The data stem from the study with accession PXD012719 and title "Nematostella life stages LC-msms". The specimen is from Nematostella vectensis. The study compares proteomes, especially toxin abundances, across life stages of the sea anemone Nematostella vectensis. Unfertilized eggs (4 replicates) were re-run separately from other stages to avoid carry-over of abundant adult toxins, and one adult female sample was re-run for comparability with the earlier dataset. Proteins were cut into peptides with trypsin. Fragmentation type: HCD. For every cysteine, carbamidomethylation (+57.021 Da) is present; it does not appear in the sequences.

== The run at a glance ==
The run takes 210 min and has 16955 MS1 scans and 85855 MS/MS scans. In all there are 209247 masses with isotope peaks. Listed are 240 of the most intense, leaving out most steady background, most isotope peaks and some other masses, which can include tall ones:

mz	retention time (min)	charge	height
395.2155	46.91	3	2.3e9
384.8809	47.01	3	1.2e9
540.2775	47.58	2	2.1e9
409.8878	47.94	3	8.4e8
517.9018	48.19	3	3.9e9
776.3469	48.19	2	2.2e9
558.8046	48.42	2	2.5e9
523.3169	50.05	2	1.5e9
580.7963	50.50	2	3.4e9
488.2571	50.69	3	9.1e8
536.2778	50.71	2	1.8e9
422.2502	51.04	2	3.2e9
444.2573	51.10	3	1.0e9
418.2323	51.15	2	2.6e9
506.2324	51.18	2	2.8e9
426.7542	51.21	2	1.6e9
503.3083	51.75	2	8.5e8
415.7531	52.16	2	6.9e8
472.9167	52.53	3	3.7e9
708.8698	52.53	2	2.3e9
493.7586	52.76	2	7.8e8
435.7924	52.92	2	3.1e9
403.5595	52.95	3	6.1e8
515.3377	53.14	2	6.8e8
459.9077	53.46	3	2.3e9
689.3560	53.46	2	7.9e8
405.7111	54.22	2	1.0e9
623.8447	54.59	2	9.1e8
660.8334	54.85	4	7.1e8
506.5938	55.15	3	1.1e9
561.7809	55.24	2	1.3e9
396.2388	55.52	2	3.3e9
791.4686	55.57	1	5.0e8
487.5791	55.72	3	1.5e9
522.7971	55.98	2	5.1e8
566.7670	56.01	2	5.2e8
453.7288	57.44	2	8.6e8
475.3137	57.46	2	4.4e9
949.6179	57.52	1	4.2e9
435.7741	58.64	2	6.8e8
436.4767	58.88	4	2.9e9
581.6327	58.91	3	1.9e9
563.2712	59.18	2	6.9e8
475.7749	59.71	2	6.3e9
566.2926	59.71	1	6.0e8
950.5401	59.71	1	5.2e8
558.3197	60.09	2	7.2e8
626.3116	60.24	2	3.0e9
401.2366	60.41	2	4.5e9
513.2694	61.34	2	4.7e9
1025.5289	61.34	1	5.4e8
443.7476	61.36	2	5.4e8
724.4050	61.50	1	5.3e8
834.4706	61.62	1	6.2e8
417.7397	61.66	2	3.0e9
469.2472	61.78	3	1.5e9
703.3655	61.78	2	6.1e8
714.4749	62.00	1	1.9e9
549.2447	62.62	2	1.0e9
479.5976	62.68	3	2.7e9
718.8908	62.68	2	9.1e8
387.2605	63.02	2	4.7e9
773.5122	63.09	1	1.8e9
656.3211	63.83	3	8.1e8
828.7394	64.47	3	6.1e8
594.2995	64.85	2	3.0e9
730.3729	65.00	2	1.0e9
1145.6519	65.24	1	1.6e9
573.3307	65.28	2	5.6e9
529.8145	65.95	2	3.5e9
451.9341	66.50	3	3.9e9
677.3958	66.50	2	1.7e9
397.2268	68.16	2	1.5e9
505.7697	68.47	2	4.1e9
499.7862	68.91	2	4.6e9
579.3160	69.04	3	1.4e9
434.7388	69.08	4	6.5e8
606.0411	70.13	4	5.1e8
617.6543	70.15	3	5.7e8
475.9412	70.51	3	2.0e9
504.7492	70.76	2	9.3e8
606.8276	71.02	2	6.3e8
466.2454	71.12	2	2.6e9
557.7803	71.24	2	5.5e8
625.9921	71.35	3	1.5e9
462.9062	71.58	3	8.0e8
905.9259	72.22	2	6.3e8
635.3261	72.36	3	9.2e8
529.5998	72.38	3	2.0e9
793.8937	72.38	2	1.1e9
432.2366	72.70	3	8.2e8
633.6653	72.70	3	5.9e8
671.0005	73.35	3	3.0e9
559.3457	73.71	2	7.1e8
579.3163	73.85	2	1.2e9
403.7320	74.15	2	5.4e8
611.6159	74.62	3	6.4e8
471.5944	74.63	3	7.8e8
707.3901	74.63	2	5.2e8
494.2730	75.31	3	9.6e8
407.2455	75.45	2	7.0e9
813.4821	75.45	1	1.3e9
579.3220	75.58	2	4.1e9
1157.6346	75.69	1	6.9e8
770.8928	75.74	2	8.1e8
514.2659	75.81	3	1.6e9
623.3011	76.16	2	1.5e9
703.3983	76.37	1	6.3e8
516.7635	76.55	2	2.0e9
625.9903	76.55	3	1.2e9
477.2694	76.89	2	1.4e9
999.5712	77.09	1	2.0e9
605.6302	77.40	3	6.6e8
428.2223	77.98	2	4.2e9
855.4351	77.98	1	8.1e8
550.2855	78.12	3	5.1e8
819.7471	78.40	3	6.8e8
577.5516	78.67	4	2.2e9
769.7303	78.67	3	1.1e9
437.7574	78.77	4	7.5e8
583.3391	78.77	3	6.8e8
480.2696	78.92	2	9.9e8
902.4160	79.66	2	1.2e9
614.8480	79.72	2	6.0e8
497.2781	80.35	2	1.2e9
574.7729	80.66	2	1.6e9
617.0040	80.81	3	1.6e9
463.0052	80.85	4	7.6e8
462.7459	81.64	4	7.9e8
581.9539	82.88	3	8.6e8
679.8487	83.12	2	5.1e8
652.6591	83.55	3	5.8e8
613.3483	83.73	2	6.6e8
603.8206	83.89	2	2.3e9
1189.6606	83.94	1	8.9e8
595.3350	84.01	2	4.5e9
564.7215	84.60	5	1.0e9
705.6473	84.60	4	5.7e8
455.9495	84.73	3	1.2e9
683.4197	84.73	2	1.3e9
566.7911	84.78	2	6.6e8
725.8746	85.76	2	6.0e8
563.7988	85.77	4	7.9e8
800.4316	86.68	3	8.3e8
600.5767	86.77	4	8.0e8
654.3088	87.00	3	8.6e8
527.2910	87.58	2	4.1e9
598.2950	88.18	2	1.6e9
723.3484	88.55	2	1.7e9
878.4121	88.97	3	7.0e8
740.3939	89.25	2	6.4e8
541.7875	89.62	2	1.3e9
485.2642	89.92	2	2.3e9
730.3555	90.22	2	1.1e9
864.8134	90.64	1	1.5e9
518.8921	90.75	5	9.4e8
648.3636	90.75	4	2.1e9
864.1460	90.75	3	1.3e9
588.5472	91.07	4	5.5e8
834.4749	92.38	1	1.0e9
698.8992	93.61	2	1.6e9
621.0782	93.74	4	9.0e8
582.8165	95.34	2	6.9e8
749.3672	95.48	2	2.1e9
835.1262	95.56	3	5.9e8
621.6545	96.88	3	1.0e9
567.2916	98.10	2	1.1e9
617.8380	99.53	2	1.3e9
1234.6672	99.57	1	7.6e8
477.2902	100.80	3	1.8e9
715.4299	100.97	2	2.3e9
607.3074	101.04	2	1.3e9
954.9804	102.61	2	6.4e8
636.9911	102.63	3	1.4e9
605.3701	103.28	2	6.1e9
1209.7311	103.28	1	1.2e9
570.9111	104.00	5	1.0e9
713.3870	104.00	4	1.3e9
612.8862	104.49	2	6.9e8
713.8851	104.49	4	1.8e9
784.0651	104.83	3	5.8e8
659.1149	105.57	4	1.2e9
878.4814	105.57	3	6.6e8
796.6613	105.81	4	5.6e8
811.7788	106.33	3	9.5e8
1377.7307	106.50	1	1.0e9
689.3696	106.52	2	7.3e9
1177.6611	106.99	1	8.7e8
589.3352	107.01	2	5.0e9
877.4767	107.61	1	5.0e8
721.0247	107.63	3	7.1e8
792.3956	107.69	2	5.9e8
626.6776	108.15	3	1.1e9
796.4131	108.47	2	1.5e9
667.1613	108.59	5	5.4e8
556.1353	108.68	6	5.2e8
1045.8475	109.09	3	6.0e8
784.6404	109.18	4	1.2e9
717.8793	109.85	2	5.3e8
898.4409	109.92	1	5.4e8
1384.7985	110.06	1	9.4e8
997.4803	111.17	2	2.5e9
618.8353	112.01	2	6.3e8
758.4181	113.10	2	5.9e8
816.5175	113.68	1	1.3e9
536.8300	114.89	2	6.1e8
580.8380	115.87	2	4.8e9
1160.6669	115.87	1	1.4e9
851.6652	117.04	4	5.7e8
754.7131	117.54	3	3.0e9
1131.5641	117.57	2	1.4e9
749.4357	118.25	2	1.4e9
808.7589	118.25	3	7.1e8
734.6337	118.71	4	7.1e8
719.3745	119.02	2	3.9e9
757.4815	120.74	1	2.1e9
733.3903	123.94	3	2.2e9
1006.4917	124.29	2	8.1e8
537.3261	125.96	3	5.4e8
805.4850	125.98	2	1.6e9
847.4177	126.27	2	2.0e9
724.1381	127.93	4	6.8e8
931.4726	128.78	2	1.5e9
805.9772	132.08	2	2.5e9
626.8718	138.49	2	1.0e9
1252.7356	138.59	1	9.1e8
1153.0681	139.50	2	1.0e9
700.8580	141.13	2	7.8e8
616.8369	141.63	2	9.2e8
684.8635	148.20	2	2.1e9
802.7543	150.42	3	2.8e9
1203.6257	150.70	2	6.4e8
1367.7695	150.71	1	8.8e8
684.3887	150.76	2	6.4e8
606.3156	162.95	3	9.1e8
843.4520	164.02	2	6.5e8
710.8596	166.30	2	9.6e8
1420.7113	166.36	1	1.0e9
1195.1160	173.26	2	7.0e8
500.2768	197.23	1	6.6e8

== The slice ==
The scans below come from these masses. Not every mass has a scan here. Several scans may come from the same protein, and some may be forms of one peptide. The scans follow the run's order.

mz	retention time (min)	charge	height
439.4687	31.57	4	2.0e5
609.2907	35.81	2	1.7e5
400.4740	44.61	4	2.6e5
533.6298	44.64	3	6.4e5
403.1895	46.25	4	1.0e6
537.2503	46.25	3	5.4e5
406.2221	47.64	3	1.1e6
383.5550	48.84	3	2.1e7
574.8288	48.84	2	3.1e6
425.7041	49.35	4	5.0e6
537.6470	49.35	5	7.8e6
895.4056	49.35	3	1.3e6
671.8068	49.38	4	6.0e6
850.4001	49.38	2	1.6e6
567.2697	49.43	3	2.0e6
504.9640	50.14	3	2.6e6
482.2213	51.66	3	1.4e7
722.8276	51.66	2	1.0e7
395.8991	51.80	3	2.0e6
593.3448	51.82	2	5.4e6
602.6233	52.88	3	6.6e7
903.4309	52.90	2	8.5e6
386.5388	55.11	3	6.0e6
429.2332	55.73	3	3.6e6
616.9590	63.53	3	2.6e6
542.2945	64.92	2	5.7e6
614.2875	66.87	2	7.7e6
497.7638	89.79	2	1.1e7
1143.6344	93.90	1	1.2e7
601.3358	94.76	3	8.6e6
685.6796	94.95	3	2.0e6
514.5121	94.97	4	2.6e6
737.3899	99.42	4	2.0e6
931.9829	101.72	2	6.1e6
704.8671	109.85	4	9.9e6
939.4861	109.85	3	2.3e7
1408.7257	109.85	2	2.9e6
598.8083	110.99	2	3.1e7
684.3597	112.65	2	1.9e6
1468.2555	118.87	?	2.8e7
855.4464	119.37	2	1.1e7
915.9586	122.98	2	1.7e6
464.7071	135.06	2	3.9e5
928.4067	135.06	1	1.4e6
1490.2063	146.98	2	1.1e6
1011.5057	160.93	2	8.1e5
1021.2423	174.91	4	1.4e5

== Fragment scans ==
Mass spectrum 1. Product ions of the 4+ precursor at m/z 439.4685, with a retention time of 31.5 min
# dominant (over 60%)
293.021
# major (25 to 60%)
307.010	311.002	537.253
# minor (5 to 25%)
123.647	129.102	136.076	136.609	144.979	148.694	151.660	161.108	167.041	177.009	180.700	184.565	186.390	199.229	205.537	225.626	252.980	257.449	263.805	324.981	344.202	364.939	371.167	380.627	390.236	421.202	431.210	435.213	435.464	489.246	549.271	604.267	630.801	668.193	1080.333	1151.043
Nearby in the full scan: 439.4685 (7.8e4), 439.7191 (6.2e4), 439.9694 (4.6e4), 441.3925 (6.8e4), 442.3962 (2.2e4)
Identified fragments: [(489.246, "y4"), (604.267, "y5 +D"), (371.167, "y6^2 +H"), (549.271, "y9^2 +DKL"), (630.801, "y10^2 +Y"), (435.213, "p-NH3^4"), (136.076, "imm. Y"), (435.464, "p-NH3^4 13C")]
What it could be: {"KQTHYDKLHDENAR": "90%"}
Protein: FERM domain-containing protein (NEMVEDRAFT_v1g247943, A7SXF9)

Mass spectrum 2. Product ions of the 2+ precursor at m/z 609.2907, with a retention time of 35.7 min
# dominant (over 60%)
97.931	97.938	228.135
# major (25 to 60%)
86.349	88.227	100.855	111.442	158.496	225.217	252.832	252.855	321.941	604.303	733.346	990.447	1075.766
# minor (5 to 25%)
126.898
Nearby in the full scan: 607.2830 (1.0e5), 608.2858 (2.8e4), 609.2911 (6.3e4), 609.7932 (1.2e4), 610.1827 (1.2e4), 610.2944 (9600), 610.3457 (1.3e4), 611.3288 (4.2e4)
Identified fragments: [(604.303, "y5"), (733.346, "y6 +E"), (990.447, "y8 +EQ"), (228.135, "b2 +VQ")]
What it could be: {"VQEQEAETQR": "90%"}
Protein: FERM domain-containing protein (NEMVEDRAFT_v1g247943, A7SXF9)

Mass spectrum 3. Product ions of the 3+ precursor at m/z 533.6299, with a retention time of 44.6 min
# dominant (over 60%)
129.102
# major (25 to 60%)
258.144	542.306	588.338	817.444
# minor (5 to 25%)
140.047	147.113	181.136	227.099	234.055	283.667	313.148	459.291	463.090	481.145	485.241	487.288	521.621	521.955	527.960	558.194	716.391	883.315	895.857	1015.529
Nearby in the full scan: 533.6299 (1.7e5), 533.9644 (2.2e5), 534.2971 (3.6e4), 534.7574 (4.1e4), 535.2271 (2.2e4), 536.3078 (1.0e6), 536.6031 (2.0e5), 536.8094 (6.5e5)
Identified fragments: [(147.113, "y1 +K"), (459.291, "y4 +AIQ"), (588.338, "y5 +E"), (716.391, "y6 +Q"), (817.444, "y7 +T"), (1015.529, "y9 +PT"), (129.102, "b2^2 +KK"), (487.288, "b4 +ET"), (258.144, "y2-NH3"), (283.667, "b5-H2O^2"), (527.960, "p-NH3^3")]
What it could be: {"KKETPPTTQEAIQK": "99%"}
Protein: Charged multivesicular body protein 4b (NEMVEDRAFT_v1g239385, A7RMK0)

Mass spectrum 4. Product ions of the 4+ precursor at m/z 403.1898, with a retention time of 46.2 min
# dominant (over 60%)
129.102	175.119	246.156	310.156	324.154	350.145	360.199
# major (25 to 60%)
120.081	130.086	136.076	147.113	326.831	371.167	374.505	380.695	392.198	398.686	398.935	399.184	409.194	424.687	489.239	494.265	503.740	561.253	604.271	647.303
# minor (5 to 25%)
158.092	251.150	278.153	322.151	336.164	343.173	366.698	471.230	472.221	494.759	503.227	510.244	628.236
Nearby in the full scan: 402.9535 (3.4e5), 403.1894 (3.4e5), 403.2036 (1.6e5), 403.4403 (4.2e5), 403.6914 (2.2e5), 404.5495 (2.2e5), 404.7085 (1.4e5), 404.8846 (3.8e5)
Relative to scan 1, this peptide measures about 145.11 Da lighter. Shared peaks include that scan's y4, y5 and y6^2.
Identified fragments: [(175.119, "y1 +R"), (246.156, "y2 +A"), (360.199, "y3 +N"), (489.239, "y4 +E"), (604.271, "y5 +D"), (371.167, "y6^2 +H"), (350.145, "b3 +(pyro)-QTH"), (628.236, "b5 +YD"), (503.740, "b8^2 +KLH"), (336.164, "b8^3"), (561.253, "b9^2 +D"), (374.505, "b9^3"), (158.092, "y1-NH3"), (343.173, "y3-NH3"), (471.230, "y4-H2O"), (472.221, "y4-NH3"), (322.151, "a3"), (398.686, "p-H2O^4"), (398.935, "p-NH3^4"), (251.150, "internal-LH"), (136.076, "imm. Y"), (399.184, "p-NH3^4 13C")]
What it could be: {"(pyro)-QTHYDKLHDENAR": "99%"}
Protein: FERM domain-containing protein (NEMVEDRAFT_v1g247943, A7SXF9)

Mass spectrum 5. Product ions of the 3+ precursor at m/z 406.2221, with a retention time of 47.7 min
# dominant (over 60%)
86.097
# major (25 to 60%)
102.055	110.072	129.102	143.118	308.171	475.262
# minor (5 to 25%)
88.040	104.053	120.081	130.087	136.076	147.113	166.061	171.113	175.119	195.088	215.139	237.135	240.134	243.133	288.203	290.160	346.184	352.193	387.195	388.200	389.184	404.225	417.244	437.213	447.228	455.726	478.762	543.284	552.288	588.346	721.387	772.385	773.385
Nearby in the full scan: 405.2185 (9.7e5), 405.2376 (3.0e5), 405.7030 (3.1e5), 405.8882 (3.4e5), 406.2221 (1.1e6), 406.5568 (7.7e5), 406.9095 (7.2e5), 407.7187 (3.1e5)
Identified fragments: [(175.119, "y1 +R"), (404.225, "y3 +TQ"), (475.262, "y4 +A"), (588.346, "y5 +I"), (552.288, "y9^2"), (243.133, "b2 +LE"), (387.195, "y3-NH3"), (478.762, "y8-H2O^2"), (543.284, "y9-H2O^2"), (215.139, "a2"), (86.097, "imm. L/I"), (102.055, "imm. E")]
What it could be: {"LEEEKIATQR": "99%"}
Protein: FERM domain-containing protein (NEMVEDRAFT_v1g247943, A7SXF9)

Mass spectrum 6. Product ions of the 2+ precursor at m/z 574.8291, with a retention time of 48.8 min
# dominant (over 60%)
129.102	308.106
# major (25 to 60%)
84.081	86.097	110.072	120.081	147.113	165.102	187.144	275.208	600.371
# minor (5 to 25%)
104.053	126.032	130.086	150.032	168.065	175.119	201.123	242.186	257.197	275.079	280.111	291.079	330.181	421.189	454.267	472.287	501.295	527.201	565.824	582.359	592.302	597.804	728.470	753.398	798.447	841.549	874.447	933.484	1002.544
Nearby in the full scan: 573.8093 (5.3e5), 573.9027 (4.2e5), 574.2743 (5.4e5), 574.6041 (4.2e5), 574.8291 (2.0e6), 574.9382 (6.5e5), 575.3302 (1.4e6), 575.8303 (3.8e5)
Identified fragments: [(147.113, "y1 +K"), (275.208, "y2 +K"), (600.371, "y5 +PID"), (728.470, "y6 +K"), (841.549, "y7 +I"), (501.295, "y8^2 +C"), (308.106, "b2 +FC"), (421.189, "b3 +I"), (874.447, "b7"), (1002.544, "b8 +K"), (129.102, "y1-H2O"), (130.086, "y1-NH3"), (257.197, "y2-H2O"), (582.359, "y5-H2O"), (280.111, "a2"), (565.824, "p-H2O^2"), (242.186, "internal-IK"), (454.267, "internal-KPID"), (84.081, "imm. K-NH3"), (86.097, "imm. L/I"), (120.081, "imm. F")]
What it could be: {"FCIKPIDKK": "99%"}
Protein: FERM domain-containing protein (NEMVEDRAFT_v1g247943, A7SXF9)

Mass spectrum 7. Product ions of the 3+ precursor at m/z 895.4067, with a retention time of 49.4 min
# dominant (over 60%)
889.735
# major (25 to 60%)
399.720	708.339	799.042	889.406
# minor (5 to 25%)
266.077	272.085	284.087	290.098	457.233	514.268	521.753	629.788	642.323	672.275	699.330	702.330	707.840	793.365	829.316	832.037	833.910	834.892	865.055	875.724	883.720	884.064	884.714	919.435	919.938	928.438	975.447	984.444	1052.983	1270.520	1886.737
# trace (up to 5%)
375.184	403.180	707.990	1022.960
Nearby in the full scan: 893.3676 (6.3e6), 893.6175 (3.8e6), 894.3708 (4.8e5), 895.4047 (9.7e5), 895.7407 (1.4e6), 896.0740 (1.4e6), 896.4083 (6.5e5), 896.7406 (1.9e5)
Identified fragments: [(514.268, "y4"), (642.323, "y5 +Q"), (399.720, "y6^2 +R"), (457.233, "y7^2 +N(deam)"), (521.753, "y8^2 +E"), (629.788, "y10^2 +SE"), (707.840, "y11^2 +R"), (928.438, "y16^2"), (799.042, "y20^3"), (290.098, "b3 +SSD"), (403.180, "b4 +L"), (829.316, "b7 +CHE"), (1270.520, "b12"), (1886.737, "b17"), (699.330, "y11-NH3^2"), (834.892, "y14-NH3^2"), (919.435, "y16-H2O^2"), (919.938, "y16-NH3^2"), (984.444, "y17-NH3^2"), (1052.983, "y18-NH3^2"), (272.085, "b3-H2O"), (375.184, "a4"), (889.406, "p-H2O^3"), (889.735, "p-NH3^3"), (708.339, "y11^2 13C")]
What it could be: {"SSDLCHEGIVGDRSEEN(deam)RQPQNR": "85%"}
Protein: FERM domain-containing protein (NEMVEDRAFT_v1g247943, A7SXF9)

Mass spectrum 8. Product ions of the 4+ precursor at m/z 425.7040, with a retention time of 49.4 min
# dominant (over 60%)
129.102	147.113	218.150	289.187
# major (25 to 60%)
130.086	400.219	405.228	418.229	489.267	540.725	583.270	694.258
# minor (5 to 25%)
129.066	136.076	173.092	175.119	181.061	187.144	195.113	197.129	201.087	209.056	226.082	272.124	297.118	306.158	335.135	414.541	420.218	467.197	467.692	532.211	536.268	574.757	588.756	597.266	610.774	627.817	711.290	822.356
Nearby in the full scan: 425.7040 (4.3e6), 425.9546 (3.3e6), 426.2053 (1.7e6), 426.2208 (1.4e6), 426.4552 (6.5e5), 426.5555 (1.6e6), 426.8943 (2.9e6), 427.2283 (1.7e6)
Identified fragments: [(147.113, "y1 +K"), (218.150, "y2 +A"), (289.187, "y3 +A"), (418.229, "y4 +E"), (489.267, "y5 +A"), (627.817, "y11^2"), (129.102, "y1-H2O"), (130.086, "y1-NH3"), (400.219, "y4-H2O"), (226.082, "b2-H2O"), (297.118, "b3-H2O"), (694.258, "b6-H2O"), (822.356, "b7-H2O"), (540.725, "b9-H2O^2"), (597.266, "b10-H2O^2"), (173.092, "internal-AE-CO"), (201.087, "internal-AE"), (272.124, "internal-AEA")]
What it could be: {"ENAMHEKEELAEAAK": "90%"}
Protein: FERM domain-containing protein (NEMVEDRAFT_v1g247943, A7SXF9)

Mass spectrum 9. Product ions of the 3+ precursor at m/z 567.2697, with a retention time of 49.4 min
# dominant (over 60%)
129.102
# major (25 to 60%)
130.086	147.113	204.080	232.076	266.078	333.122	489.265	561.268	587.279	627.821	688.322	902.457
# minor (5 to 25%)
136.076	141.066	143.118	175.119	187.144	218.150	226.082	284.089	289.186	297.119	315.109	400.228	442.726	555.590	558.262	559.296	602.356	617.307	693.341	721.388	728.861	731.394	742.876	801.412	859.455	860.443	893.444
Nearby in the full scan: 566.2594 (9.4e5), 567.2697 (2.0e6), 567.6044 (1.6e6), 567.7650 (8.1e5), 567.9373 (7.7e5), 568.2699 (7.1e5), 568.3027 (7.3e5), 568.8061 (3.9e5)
Same neutral mass as scan 8, at another charge and at about the same time. Recurring here: that scan's y1, y2, y3, y5 and y11^2.
Identified fragments: [(147.113, "y1 +K"), (218.150, "y2 +A"), (289.186, "y3 +A"), (489.265, "y5 +AE"), (602.356, "y6 +L"), (731.394, "y7 +E"), (860.443, "y8 +E"), (559.296, "y10^2 +EK"), (627.821, "y11^2 +H"), (693.341, "y12^2 +M"), (728.861, "y13^2 +A"), (129.102, "y1-H2O"), (130.086, "y1-NH3"), (226.082, "b2-H2O"), (297.119, "b3-H2O"), (561.268, "p-H2O^3")]
What it could be: {"ENAMHEKEELAEAAK": "99%"}
Protein: FERM domain-containing protein (NEMVEDRAFT_v1g247943, A7SXF9)

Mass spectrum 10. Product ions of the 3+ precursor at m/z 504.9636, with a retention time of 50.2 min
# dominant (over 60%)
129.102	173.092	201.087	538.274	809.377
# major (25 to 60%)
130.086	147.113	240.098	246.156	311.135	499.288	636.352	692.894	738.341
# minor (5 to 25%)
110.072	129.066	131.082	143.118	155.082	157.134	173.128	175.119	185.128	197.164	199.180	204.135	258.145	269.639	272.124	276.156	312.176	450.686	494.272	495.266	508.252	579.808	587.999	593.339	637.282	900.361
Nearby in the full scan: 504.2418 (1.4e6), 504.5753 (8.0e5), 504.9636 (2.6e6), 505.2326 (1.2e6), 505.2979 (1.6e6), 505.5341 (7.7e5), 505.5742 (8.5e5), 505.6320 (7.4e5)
Identified fragments: [(147.113, "y1 +K"), (276.156, "y2 +E"), (579.808, "y9^2"), (636.352, "y10^2 +I"), (692.894, "y11^2 +L"), (129.102, "y1-H2O"), (130.086, "y1-NH3"), (258.145, "y2-H2O"), (499.288, "p-NH3^3")]
What it could be: {"KLIEQNRELLEK": "90%"}
Protein: FERM domain-containing protein (NEMVEDRAFT_v1g247943, A7SXF9)

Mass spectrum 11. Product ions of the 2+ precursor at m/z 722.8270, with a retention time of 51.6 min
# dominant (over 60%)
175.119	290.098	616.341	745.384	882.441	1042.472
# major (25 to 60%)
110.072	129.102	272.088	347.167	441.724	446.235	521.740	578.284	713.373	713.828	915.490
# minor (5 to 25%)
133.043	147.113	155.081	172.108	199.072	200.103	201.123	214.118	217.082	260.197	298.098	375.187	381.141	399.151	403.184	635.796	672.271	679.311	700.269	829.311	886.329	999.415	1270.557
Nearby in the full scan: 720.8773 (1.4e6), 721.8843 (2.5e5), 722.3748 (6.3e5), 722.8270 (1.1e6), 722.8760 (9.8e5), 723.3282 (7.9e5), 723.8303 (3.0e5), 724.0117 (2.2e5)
Relative to scan 7, the neutral mass is about 1239.56 Da lighter. Recurring here: scan 7's b3, b4 and b7.
Identified fragments: [(175.119, "y1 +R"), (347.167, "y3 +GD"), (446.235, "y4 +V"), (616.341, "y6 +GI"), (745.384, "y7 +E"), (882.441, "y8 +H"), (441.724, "y8^2"), (1042.472, "y9 +C"), (521.740, "y9^2"), (578.284, "y10^2 +L"), (635.796, "y11^2 +D"), (679.311, "y12^2 +S"), (290.098, "b3 +SSD"), (403.184, "b4 +L"), (700.269, "b6 +CH"), (829.311, "b7 +E"), (886.329, "b8 +G"), (999.415, "b9 +I"), (272.088, "b3-H2O"), (375.187, "a4"), (713.828, "p-H2O^2"), (298.098, "internal-CH"), (110.072, "imm. H"), (133.043, "imm. C(cam)")]
What it could be: {"SSDLCHEGIVGDR": "99%"}
Protein: FERM domain-containing protein (NEMVEDRAFT_v1g247943, A7SXF9)

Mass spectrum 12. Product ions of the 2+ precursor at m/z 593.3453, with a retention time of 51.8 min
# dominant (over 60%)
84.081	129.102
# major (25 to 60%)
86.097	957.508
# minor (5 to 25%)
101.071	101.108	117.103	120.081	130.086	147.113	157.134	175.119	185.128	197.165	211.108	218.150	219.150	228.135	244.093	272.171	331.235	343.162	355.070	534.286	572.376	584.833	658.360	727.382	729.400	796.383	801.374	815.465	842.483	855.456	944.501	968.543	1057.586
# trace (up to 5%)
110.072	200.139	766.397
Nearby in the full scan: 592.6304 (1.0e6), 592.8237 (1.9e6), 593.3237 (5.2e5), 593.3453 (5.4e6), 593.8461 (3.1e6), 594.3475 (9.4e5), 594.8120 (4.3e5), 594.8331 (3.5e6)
Identified fragments: [(147.113, "y1 +K"), (218.150, "y2 +A"), (331.235, "y3 +I"), (572.376, "y5 +LQ"), (815.465, "y7 +NE"), (944.501, "y8 +E"), (1057.586, "y9 +I"), (855.456, "b7"), (968.543, "b8 +I"), (129.102, "y1-H2O"), (130.086, "y1-NH3"), (200.139, "y2-H2O"), (101.108, "a1"), (584.833, "p-NH3^2"), (84.081, "imm. K-NH3"), (86.097, "imm. L/I"), (101.071, "imm. Q")]
What it could be: {"KIENELQIAK": "99%"}
Protein: Charged multivesicular body protein 4b (NEMVEDRAFT_v1g239385, A7RMK0)

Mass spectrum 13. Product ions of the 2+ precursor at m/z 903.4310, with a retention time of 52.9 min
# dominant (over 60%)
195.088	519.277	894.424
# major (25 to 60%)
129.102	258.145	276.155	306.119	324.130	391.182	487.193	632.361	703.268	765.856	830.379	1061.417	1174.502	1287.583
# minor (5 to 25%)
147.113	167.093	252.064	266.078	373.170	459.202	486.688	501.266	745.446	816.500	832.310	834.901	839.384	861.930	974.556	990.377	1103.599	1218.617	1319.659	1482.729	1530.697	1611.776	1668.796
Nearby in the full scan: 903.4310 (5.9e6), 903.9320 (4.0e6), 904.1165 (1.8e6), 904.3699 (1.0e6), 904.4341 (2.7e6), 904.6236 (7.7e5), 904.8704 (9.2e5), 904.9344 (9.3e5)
Identified fragments: [(147.113, "y1 +K"), (276.155, "y2 +E"), (391.182, "y3 +D"), (519.277, "y4 +K"), (632.361, "y5 +I"), (745.446, "y6 +L"), (974.556, "y9 +SAA"), (1103.599, "y10 +E"), (1218.617, "y11 +D"), (1319.659, "y12 +T"), (1482.729, "y13 +Y"), (1611.776, "y14 +E"), (1668.796, "y15 +G"), (834.901, "y15^2"), (195.088, "b2 +HG"), (324.130, "b3 +E"), (487.193, "b4 +Y"), (703.268, "b6 +TD"), (832.310, "b7 +E"), (990.377, "b9 +SA"), (1061.417, "b10 +A"), (1174.502, "b11 +L"), (1287.583, "b12 +I"), (1530.697, "b14 +KD"), (765.856, "b14^2"), (830.379, "b15^2 +E"), (129.102, "y1-H2O"), (258.145, "y2-H2O"), (373.170, "y3-H2O"), (501.266, "y4-H2O"), (306.119, "b3-H2O"), (486.688, "b9-H2O^2"), (167.093, "a2"), (459.202, "a4"), (894.424, "p-H2O^2")]
What it could be: {"HGEYTDESAALIKDEK": "99%"}
Protein: FERM domain-containing protein (NEMVEDRAFT_v1g247943, A7SXF9)

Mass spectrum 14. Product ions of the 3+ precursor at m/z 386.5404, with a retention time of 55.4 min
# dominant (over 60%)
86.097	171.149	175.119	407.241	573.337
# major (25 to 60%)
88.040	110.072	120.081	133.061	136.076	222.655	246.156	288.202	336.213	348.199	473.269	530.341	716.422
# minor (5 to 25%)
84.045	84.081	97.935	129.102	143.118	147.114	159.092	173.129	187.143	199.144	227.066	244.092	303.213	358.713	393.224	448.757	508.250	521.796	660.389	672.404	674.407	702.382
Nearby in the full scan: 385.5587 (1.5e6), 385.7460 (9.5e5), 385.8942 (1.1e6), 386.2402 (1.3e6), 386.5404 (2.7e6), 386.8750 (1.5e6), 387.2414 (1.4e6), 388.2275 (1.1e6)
Identified fragments: [(175.119, "y1 +R"), (303.213, "y2 +K"), (530.341, "y4 +NI"), (716.422, "y5 +W"), (358.713, "y5^2"), (407.241, "y6^2 +P"), (521.796, "y8^2 +QT"), (348.199, "y8^3"), (244.092, "b2 +DQ"), (448.757, "y7-H2O^2"), (227.066, "b2-NH3"), (88.040, "a1"), (84.045, "imm. Q-NH3"), (84.081, "imm. K-NH3"), (86.097, "imm. L/I"), (159.092, "imm. W")]
What it could be: {"DQTPWNIKR": "99%"}
Protein: Ubiquitin-related modifier 1 (NEMVEDRAFT_v1g127923, A7SQT3)

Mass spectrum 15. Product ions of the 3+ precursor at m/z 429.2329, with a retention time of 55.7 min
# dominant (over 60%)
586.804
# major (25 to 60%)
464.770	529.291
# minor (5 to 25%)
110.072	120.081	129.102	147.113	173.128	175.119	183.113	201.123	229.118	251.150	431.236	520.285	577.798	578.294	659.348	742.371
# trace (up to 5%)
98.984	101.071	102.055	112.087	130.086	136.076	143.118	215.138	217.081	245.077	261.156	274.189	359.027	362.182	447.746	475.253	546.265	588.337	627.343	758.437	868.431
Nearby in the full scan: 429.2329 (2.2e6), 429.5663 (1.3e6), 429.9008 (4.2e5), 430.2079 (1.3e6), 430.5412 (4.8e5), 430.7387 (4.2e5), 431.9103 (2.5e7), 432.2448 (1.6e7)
Identified fragments: [(175.119, "y1 +R"), (431.236, "y3 +QQ"), (546.265, "y4 +D"), (659.348, "y5 +L"), (464.770, "y7^2 +LR"), (529.291, "y8^2 +E"), (586.804, "y9^2 +D"), (229.118, "b2 +LD"), (627.343, "b5 +ELR"), (520.285, "y8-H2O^2"), (577.798, "y9-H2O^2"), (578.294, "y9-NH3^2"), (201.123, "a2"), (217.081, "internal-DE-CO"), (245.077, "internal-DE"), (101.071, "imm. Q"), (102.055, "imm. E"), (112.087, "imm. R-NH3")]
What it could be: {"LDELRLDQQR": "99%"}
Protein: FERM domain-containing protein (NEMVEDRAFT_v1g247943, A7SXF9)

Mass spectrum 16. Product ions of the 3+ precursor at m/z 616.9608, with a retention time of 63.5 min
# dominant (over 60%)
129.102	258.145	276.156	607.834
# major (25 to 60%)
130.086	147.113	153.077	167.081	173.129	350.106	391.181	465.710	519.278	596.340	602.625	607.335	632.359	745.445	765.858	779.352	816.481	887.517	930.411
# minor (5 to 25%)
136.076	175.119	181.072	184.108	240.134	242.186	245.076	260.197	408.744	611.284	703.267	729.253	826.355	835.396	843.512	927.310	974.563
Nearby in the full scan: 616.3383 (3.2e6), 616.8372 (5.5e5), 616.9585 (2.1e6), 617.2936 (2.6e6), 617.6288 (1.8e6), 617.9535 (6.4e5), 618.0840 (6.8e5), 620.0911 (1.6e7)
Relative to scan 13, this peptide measures about 43.01 Da heavier. Recurring here: scan 13's y1, y2, y3, y4, y5 and y6.
Identified fragments: [(147.113, "y1 +K"), (276.156, "y2 +E"), (391.181, "y3 +D"), (519.278, "y4 +K"), (632.359, "y5 +I"), (745.445, "y6 +L"), (816.481, "y7 +A"), (408.744, "y7^2"), (887.517, "y8 +A"), (181.072, "b1 +(carb)-H"), (129.102, "y1-H2O"), (130.086, "y1-NH3"), (258.145, "y2-H2O"), (153.077, "a1"), (611.284, "p-NH3^3"), (242.186, "internal-IK"), (245.076, "internal-DE"), (136.076, "imm. Y")]
What it could be: {"(carb)-HGEYTDESAALIKDEK": "85%"}
Protein: FERM domain-containing protein (NEMVEDRAFT_v1g247943, A7SXF9)

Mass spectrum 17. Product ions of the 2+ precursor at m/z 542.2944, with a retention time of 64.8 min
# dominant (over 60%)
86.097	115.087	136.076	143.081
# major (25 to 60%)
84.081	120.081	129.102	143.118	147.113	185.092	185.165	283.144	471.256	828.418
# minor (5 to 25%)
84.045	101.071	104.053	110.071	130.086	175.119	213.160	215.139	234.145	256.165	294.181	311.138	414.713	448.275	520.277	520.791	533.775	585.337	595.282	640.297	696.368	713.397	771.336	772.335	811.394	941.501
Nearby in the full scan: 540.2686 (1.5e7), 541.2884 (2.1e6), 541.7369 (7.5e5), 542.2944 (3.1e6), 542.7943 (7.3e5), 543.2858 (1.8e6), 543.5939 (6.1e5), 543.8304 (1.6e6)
Identified fragments: [(147.113, "y1 +K"), (234.145, "y2 +S"), (448.275, "y4 +TL"), (585.337, "y5 +H"), (713.397, "y6 +Q"), (828.418, "y7 +D"), (414.713, "y7^2"), (941.501, "y8 +L"), (471.256, "y8^2"), (143.081, "b1 +(carb)-V"), (256.165, "b2 +L"), (129.102, "y1-H2O"), (130.086, "y1-NH3"), (696.368, "y6-NH3"), (811.394, "y7-NH3"), (115.087, "a1"), (533.775, "p-NH3^2"), (215.139, "internal-TL"), (84.045, "imm. Q-NH3"), (84.081, "imm. K-NH3"), (86.097, "imm. L/I"), (101.071, "imm. Q"), (110.071, "imm. H")]
What it could be: {"(carb)-VLDQHTLSK": "90%"}
Protein: FERM domain-containing protein (NEMVEDRAFT_v1g247943, A7SXF9)

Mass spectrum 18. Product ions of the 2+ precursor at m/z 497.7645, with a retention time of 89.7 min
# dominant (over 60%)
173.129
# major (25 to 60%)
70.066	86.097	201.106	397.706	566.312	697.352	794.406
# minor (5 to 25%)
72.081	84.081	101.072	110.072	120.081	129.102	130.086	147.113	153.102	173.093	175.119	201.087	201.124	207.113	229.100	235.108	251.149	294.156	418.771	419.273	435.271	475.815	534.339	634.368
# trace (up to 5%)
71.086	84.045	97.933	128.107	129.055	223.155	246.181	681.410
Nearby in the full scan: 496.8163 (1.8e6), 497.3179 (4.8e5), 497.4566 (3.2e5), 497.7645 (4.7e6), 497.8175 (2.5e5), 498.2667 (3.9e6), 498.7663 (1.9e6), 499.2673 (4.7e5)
Identified fragments: [(175.119, "y1 +R"), (435.271, "y3 +FI"), (566.312, "y4 +M"), (697.352, "y5 +M"), (794.406, "y6 +P"), (397.706, "y6^2"), (201.124, "b2 +TV"), (173.129, "a2"), (201.106, "internal-PM-CO"), (229.100, "internal-PM"), (70.066, "imm. P"), (72.081, "imm. V"), (86.097, "imm. L/I"), (120.081, "imm. F")]
What it could be: {"TVPMMFIR": "99%"}
Protein: U6 snRNA-associated Sm-like protein LSm3 (LSM3, A7RNM2)

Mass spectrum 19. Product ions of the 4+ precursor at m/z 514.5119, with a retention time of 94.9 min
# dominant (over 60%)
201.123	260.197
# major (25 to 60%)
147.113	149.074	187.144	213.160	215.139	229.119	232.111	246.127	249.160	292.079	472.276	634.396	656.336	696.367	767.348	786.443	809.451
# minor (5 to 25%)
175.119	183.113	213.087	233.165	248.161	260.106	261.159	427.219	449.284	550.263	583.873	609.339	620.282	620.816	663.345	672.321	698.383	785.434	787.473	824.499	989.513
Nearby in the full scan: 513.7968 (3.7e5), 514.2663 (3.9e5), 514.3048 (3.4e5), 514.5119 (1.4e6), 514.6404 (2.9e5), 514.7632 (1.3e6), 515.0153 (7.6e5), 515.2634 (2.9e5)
Identified fragments: [(147.113, "y1 +K"), (260.197, "y2 +I"), (472.276, "y4 +PD"), (609.339, "y5 +H"), (696.367, "y6 +S"), (809.451, "y7 +L"), (292.079, "b2 +MC")]
What it could be: {"MCVAKDELDALLSHPDIK": "90%"}
Protein: ADP-ribosylation factor-like protein 6 (NEMVEDRAFT_v1g216064, A7SR08)

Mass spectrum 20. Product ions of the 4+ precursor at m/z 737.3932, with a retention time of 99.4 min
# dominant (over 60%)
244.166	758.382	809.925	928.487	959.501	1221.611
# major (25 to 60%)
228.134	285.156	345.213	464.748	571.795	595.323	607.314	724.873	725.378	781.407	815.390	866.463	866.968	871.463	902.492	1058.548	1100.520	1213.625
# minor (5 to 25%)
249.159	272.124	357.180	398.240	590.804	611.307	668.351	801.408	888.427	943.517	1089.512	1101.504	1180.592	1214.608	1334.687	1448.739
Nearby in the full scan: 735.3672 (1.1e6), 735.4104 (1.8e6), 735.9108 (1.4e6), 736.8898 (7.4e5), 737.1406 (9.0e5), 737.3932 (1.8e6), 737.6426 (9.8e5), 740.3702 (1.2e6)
Identified fragments: [(244.166, "y2 +PK"), (345.213, "y3 +T"), (943.517, "y8"), (1058.548, "y9 +D"), (1221.611, "y10 +Y"), (611.307, "y10^2"), (1334.687, "y11 +I"), (1448.739, "y12 +N"), (724.873, "y12^2"), (781.407, "y13^2 +L"), (809.925, "y14^2 +G"), (866.463, "y15^2 +L"), (959.501, "y17^2 +DA"), (595.323, "b5"), (758.382, "b6 +Y"), (871.463, "b7 +L"), (928.487, "b8 +G"), (464.748, "b8^2"), (571.795, "b10^2 +VD"), (1213.625, "b11 +A"), (607.314, "b11^2"), (801.408, "y14-NH3^2"), (228.134, "internal-LN"), (272.124, "internal-GVD"), (285.156, "internal-GLN"), (398.240, "internal-LGLN"), (725.378, "y12^2 13C"), (866.968, "y15^2 13C")]
What it could be: {"KHTDLYLGVDALGLNIYDQNDKLTPK with an M+2 precursor": "99%"}
Protein: FERM domain-containing protein (NEMVEDRAFT_v1g247943, A7SXF9)

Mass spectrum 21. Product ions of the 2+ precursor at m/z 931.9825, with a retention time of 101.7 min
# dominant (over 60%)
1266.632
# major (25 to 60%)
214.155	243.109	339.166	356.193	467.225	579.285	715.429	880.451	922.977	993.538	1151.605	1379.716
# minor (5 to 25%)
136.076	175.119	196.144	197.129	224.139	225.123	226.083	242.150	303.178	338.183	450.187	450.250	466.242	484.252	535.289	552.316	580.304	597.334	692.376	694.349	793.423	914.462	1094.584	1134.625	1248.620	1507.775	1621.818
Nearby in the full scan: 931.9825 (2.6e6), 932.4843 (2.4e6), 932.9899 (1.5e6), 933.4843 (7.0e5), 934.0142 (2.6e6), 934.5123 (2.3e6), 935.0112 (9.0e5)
Identified fragments: [(175.119, "y1 +R"), (303.178, "y2 +Q"), (450.250, "y3 +F"), (579.285, "y4 +E"), (692.376, "y5 +I"), (793.423, "y6 +T"), (880.451, "y7 +S"), (993.538, "y8 +L"), (1094.584, "y9 +T"), (1151.605, "y10 +G"), (1266.632, "y11 +D"), (1379.716, "y12 +I"), (1507.775, "y13 +Q"), (1621.818, "y14 +N"), (242.150, "b2 +QL"), (356.193, "b3 +N"), (484.252, "b4 +Q"), (597.334, "b5 +I"), (1248.620, "y11-H2O"), (224.139, "b2-H2O"), (225.123, "b2-NH3"), (338.183, "b3-H2O"), (339.166, "b3-NH3"), (466.242, "b4-H2O"), (467.225, "b4-NH3"), (580.304, "b5-NH3"), (694.349, "b6-H2O"), (214.155, "a2"), (922.977, "p-H2O^2"), (243.109, "internal-NQ")]
What it could be: {"QLNQIDGTLSTIEFQR": "99%"}
Protein: Charged multivesicular body protein 4b (NEMVEDRAFT_v1g239385, A7RMK0)

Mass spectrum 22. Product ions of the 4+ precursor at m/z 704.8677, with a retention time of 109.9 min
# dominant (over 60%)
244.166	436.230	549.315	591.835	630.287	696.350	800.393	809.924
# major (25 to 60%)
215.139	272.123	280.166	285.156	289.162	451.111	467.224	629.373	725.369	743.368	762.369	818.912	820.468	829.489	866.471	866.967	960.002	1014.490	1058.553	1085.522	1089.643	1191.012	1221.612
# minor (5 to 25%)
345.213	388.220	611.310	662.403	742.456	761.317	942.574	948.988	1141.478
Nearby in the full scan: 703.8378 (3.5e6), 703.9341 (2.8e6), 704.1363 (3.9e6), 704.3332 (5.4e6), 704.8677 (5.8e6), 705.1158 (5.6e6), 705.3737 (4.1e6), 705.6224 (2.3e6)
Identified fragments: [(244.166, "y2 +PK"), (345.213, "y3 +T"), (1058.553, "y9"), (1221.612, "y10 +Y"), (611.310, "y10^2"), (809.924, "y14^2"), (866.471, "y15^2 +L"), (467.224, "b4"), (630.287, "b5 +Y"), (743.368, "b6 +L"), (800.393, "b7 +G"), (1014.490, "b9 +VD"), (1085.522, "b10 +A"), (272.123, "internal-GVD"), (285.156, "internal-GLN"), (866.967, "y15^2 13C")]
What it could be: {"HTDLYLGVDALGLNIYDQNDKLTPK": "90%"}
Protein: FERM domain-containing protein (NEMVEDRAFT_v1g247943, A7SXF9)

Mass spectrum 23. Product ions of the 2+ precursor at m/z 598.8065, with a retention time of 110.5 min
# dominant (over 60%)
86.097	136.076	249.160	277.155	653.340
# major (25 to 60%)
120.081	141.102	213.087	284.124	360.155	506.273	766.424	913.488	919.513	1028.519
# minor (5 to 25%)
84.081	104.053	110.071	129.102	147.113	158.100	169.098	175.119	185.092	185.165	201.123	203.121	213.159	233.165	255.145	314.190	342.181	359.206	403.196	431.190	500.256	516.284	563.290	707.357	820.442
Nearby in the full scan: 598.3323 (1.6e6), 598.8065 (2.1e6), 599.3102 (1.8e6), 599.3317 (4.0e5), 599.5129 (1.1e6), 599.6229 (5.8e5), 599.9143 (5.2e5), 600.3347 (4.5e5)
Identified fragments: [(175.119, "y1 +R"), (359.206, "y3 +SP"), (506.273, "y4 +F"), (653.340, "y5 +F"), (766.424, "y6 +I"), (913.488, "y7 +F"), (1028.519, "y8 +D"), (563.290, "y9^2 +P"), (169.098, "b2 +AP"), (284.124, "b3 +D"), (431.190, "b4 +F"), (255.145, "y2-NH3"), (342.181, "y3-NH3"), (141.102, "a2"), (403.196, "a4"), (185.092, "internal-SP"), (213.087, "internal-PD"), (360.155, "internal-PDF"), (86.097, "imm. L/I"), (120.081, "imm. F")]
What it could be: {"APDFIFFSPR": "99%"}
Protein: FERM domain-containing protein (NEMVEDRAFT_v1g247943, A7SXF9)

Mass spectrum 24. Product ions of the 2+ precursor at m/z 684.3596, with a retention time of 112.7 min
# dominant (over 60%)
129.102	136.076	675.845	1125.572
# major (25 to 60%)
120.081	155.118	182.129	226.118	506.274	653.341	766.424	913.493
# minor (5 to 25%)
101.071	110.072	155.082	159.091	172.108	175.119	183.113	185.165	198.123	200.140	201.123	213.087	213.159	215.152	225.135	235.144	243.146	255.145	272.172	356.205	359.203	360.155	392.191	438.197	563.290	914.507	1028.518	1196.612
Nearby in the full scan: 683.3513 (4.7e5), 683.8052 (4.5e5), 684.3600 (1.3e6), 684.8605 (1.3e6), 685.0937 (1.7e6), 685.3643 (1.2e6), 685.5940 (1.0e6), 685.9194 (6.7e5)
Compared with scan 23, the neutral mass is about 171.11 Da heavier. Recurring here: that scan's y1, y3, y4, y5, y6, y7, y8 and y9^2.
Identified fragments: [(175.119, "y1 +R"), (272.172, "y2 +P"), (359.203, "y3 +S"), (506.274, "y4 +F"), (653.341, "y5 +F"), (766.424, "y6 +I"), (913.493, "y7 +F"), (1028.518, "y8 +D"), (1125.572, "y9 +P"), (563.290, "y9^2"), (1196.612, "y10 +A"), (172.108, "b1 +(carb)-K"), (243.146, "b2 +A"), (255.145, "y2-NH3"), (225.135, "b2-H2O"), (226.118, "b2-NH3"), (438.197, "b4-NH3"), (215.152, "a2"), (675.845, "p-NH3^2"), (213.087, "internal-PD"), (360.155, "internal-PDF"), (120.081, "imm. F")]
What it could be: {"(carb)-KAPDFIFFSPR": "90%"}
Protein: FERM domain-containing protein (NEMVEDRAFT_v1g247943, A7SXF9)

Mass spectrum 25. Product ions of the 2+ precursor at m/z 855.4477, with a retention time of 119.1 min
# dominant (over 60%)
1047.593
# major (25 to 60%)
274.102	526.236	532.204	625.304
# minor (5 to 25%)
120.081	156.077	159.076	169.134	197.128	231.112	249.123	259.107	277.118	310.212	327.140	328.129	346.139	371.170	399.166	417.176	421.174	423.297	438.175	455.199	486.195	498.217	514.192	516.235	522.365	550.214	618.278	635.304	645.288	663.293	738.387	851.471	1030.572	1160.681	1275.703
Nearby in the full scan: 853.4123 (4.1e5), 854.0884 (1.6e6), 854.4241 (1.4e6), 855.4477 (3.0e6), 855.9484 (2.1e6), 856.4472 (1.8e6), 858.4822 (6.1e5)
Identified fragments: [(197.128, "b2-CH4SO"), (371.170, "b3-H2O"), (486.195, "b4-H2O")]
What it could be: {"M(ox)IQDLRSHRDPIGR": "60%"}
Protein: WSC domain-containing protein (NEMVEDRAFT_v1g237834, A7RFD4), if the peptide is right

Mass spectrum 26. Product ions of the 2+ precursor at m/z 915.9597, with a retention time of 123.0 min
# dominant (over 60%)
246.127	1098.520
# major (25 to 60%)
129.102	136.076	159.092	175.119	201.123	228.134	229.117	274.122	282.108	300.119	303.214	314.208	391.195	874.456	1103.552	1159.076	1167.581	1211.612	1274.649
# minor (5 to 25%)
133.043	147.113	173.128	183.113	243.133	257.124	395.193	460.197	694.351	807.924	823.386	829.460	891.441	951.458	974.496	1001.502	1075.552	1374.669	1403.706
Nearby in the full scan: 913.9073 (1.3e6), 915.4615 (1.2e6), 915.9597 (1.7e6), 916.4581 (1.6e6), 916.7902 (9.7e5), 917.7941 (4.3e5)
Identified fragments: [(175.119, "y1 +R"), (391.195, "y3 +SE"), (694.351, "y6 +GVF"), (823.386, "y7 +E"), (951.458, "y8 +Q"), (1098.520, "y9 +F"), (1211.612, "y10 +I"), (1374.669, "y11 +Y"), (229.117, "b2 +EV"), (1274.649, "b11-H2O"), (201.123, "a2"), (314.208, "a3"), (136.076, "imm. Y")]
What it could be: {"EVLNYIFQEGVFSER with an M+1 precursor": "98%"}
Protein: Caspase-8 (NEMVEDRAFT_v1g234921, A7S4V9)

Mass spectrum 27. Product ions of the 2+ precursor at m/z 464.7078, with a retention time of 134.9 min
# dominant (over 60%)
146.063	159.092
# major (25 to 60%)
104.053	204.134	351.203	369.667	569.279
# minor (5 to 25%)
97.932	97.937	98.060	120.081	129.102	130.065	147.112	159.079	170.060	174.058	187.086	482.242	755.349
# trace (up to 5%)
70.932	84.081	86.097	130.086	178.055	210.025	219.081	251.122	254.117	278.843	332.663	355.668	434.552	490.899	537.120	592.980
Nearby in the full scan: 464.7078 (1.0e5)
Identified fragments: [(147.112, "y1 +K"), (204.134, "y2 +G"), (351.203, "y3 +F"), (482.242, "y4 +M"), (569.279, "y5 +S"), (755.349, "y6 +W"), (174.058, "b1 +(ac)-M"), (129.102, "y1-H2O"), (130.086, "y1-NH3"), (369.667, "y6-NH3^2"), (146.063, "a1"), (219.081, "internal-SM"), (84.081, "imm. K-NH3"), (104.053, "imm. M"), (120.081, "imm. F"), (159.092, "imm. W")]
What it could be: {"(ac)-MWSMFGK": "99%"}
Protein: Charged multivesicular body protein 4b (NEMVEDRAFT_v1g239385, A7RMK0)

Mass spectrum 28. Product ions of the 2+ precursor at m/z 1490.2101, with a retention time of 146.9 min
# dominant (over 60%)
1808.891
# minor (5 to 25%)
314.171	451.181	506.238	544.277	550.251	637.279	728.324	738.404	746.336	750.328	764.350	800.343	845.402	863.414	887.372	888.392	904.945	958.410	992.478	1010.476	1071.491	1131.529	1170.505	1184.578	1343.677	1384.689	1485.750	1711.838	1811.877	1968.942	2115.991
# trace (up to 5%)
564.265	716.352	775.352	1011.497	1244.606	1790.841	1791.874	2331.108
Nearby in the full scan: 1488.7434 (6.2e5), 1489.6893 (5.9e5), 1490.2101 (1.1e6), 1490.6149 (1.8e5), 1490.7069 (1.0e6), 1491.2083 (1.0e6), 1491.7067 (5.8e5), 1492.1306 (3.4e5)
Identified fragments: [(506.238, "y4"), (637.279, "y5 +M"), (800.343, "y6 +Y"), (887.372, "y7 +S"), (958.410, "y8 +A"), (1071.491, "y9 +L"), (1184.578, "y10 +L"), (1384.689, "y12 +TV"), (1485.750, "y13 +T"), (1711.838, "y15 +PE"), (1808.891, "y16 +P"), (904.945, "y16^2"), (2115.991, "y18 +FC"), (314.171, "b3 +EAI"), (764.350, "b7"), (863.414, "b8 +V"), (1010.476, "b9 +F"), (1170.505, "b10 +C"), (1791.874, "y16-NH3"), (544.277, "b5-H2O"), (746.336, "b7-H2O"), (845.402, "b8-H2O"), (992.478, "b9-H2O"), (451.181, "internal-FTSD")]
What it could be: {"EAIFTSDVFCPPETTVLLASYMCQAK with an M+1 precursor": "99%"}
Protein: FERM domain-containing protein (NEMVEDRAFT_v1g247943, A7SXF9)

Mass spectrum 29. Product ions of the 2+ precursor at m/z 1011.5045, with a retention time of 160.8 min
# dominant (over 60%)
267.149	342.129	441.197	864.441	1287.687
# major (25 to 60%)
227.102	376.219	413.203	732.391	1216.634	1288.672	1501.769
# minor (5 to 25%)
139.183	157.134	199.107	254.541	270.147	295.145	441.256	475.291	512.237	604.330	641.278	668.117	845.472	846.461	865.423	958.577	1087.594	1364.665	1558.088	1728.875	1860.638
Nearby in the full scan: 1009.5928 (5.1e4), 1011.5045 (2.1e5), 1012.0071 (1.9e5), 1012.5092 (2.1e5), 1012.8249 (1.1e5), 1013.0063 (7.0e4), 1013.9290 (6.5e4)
Identified fragments: [(376.219, "y3 +TQK"), (475.291, "y4 +V"), (604.330, "y5 +E"), (732.391, "y6 +Q"), (845.472, "y7 +I"), (1087.594, "y9 +EL"), (1216.634, "y10 +E"), (1287.687, "y11 +A"), (1501.769, "y13 +DV"), (864.441, "y15^2 +PE"), (295.145, "b2 +FF"), (267.149, "a2"), (199.107, "internal-PE-CO"), (227.102, "internal-PE"), (342.129, "internal-PED"), (441.197, "internal-PEDV"), (512.237, "internal-PEDVA"), (641.278, "internal-PEDVAE")]
What it could be: {"FFPEDVAEELIQEVTQK": "99%"}
Protein: FERM domain-containing protein (NEMVEDRAFT_v1g247943, A7SXF9)

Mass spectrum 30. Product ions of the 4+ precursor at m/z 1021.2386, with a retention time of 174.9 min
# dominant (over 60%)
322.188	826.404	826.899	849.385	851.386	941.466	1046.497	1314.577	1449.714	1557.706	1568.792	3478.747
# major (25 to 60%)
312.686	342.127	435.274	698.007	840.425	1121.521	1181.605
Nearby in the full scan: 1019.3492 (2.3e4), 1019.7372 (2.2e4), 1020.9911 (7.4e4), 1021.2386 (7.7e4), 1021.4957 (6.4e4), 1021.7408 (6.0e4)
Identified fragments: [(435.274, "y3 +LFR"), (840.425, "y6 +FEE"), (941.466, "y7 +T"), (1314.577, "y10 +DEE"), (322.188, "b3 +LHA"), (1449.714, "b12"), (826.404, "b14^2 +SD"), (1046.497, "b18-H2O^2"), (826.899, "b14^2 13C")]
What it could be: {"LHAYDQHLNMILSDVEETITTVEIDEETFEELFR with an M+2 precursor": "30%", "LHAYDQHLN(deam)MILSDVEETITTVEIDEETFEELFR with an M+1 precursor": "25%", "LHAYDQ(deam)HLNMILSDVEETITTVEIDEETFEELFR with an M+1 precursor": "5%"}
Protein: U6 snRNA-associated Sm-like protein LSm3 (LSM3, A7RNM2), if the peptide is right

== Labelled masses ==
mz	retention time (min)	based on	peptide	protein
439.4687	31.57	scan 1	KQTHYDKLHDENAR	FERM domain-containing protein (A7SXF9)
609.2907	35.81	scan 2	VQEQEAETQR	FERM domain-containing protein (A7SXF9)
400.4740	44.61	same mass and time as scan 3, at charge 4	KKETPPTTQEAIQK	Charged multivesicular body protein 4b (A7RMK0)
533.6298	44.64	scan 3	KKETPPTTQEAIQK	Charged multivesicular body protein 4b (A7RMK0)
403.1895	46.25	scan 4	(pyro)-QTHYDKLHDENAR	FERM domain-containing protein (A7SXF9)
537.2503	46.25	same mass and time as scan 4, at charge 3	(pyro)-QTHYDKLHDENAR	FERM domain-containing protein (A7SXF9)
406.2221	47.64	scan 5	LEEEKIATQR	FERM domain-containing protein (A7SXF9)
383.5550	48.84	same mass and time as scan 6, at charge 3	FCIKPIDKK	FERM domain-containing protein (A7SXF9)
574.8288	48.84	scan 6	FCIKPIDKK	FERM domain-containing protein (A7SXF9)
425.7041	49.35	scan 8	ENAMHEKEELAEAAK	FERM domain-containing protein (A7SXF9)
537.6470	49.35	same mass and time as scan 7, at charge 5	SSDLCHEGIVGDRSEEN(deam)RQPQNR	FERM domain-containing protein (A7SXF9)
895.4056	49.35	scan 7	SSDLCHEGIVGDRSEEN(deam)RQPQNR	FERM domain-containing protein (A7SXF9)
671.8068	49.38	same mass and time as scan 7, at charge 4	SSDLCHEGIVGDRSEEN(deam)RQPQNR	FERM domain-containing protein (A7SXF9)
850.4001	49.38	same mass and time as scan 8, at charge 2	ENAMHEKEELAEAAK	FERM domain-containing protein (A7SXF9)
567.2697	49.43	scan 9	ENAMHEKEELAEAAK	FERM domain-containing protein (A7SXF9)
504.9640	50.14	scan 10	KLIEQNRELLEK	FERM domain-containing protein (A7SXF9)
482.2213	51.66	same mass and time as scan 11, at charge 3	SSDLCHEGIVGDR	FERM domain-containing protein (A7SXF9)
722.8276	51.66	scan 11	SSDLCHEGIVGDR	FERM domain-containing protein (A7SXF9)
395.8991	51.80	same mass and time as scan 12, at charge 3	KIENELQIAK	Charged multivesicular body protein 4b (A7RMK0)
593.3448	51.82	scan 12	KIENELQIAK	Charged multivesicular body protein 4b (A7RMK0)
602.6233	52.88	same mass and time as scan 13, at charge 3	HGEYTDESAALIKDEK	FERM domain-containing protein (A7SXF9)
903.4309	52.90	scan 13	HGEYTDESAALIKDEK	FERM domain-containing protein (A7SXF9)
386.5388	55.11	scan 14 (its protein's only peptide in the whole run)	DQTPWNIKR	Ubiquitin-related modifier 1 (A7SQT3) (rests on one peptide)
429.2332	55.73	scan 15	LDELRLDQQR	FERM domain-containing protein (A7SXF9)
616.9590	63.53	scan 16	(carb)-HGEYTDESAALIKDEK	FERM domain-containing protein (A7SXF9)
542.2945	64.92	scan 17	(carb)-VLDQHTLSK	FERM domain-containing protein (A7SXF9)
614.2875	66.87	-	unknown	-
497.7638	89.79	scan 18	TVPMMFIR	LSM3
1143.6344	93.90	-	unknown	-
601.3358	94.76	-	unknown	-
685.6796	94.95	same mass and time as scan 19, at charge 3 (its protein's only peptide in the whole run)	MCVAKDELDALLSHPDIK	ADP-ribosylation factor-like protein 6 (A7SR08) (rests on one peptide)
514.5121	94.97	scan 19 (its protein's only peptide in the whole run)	MCVAKDELDALLSHPDIK	ADP-ribosylation factor-like protein 6 (A7SR08) (rests on one peptide)
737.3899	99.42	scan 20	KHTDLYLGVDALGLNIYDQNDKLTPK with an M+2 precursor	FERM domain-containing protein (A7SXF9)
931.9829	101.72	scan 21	QLNQIDGTLSTIEFQR	Charged multivesicular body protein 4b (A7RMK0)
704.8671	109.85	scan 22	HTDLYLGVDALGLNIYDQNDKLTPK	FERM domain-containing protein (A7SXF9)
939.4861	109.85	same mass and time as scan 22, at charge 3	HTDLYLGVDALGLNIYDQNDKLTPK	FERM domain-containing protein (A7SXF9)
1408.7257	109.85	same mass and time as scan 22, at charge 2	HTDLYLGVDALGLNIYDQNDKLTPK	FERM domain-containing protein (A7SXF9)
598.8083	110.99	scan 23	APDFIFFSPR	FERM domain-containing protein (A7SXF9)
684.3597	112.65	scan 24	(carb)-KAPDFIFFSPR	FERM domain-containing protein (A7SXF9)
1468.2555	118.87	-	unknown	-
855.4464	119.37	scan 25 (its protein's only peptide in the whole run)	M(ox)IQDLRSHRDPIGR (uncertain)	WSC domain-containing protein (A7RFD4), if the peptide is right (rests on one peptide)
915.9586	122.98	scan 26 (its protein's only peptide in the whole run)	EVLNYIFQEGVFSER with an M+1 precursor	Caspase-8 (A7S4V9) (rests on one peptide)
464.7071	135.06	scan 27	(ac)-MWSMFGK	Charged multivesicular body protein 4b (A7RMK0)
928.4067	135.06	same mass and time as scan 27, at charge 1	(ac)-MWSMFGK	Charged multivesicular body protein 4b (A7RMK0)
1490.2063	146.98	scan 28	EAIFTSDVFCPPETTVLLASYMCQAK with an M+1 precursor	FERM domain-containing protein (A7SXF9)
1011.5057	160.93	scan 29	FFPEDVAEELIQEVTQK	FERM domain-containing protein (A7SXF9)
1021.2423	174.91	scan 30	LHAYDQHLNMILSDVEETITTVEIDEETFEELFR with an M+2 precursor (only a guess)	LSM3, if the peptide is right

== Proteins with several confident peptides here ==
- Scans 1, 2, 4, 5, 6, 7, 8, 9, 10, 11, 13, 15, 16, 17, 20, 22, 23, 24, 28 and 29: 18 peptides of FERM domain-containing protein (NEMVEDRAFT_v1g247943, A7SXF9). These scans cover residues 88-104, 112-153, 159-167, 214-239, 257-275, 375-386, 388-397, 410-424, 440-449, 458-467, 500-522 and 541-554 of its 581 residues.
- Scans 3, 12, 21 and 27: 4 peptides of Charged multivesicular body protein 4b (NEMVEDRAFT_v1g239385, A7RMK0). These scans cover residues 1-21, 39-48 and 71-86 of its 215 residues.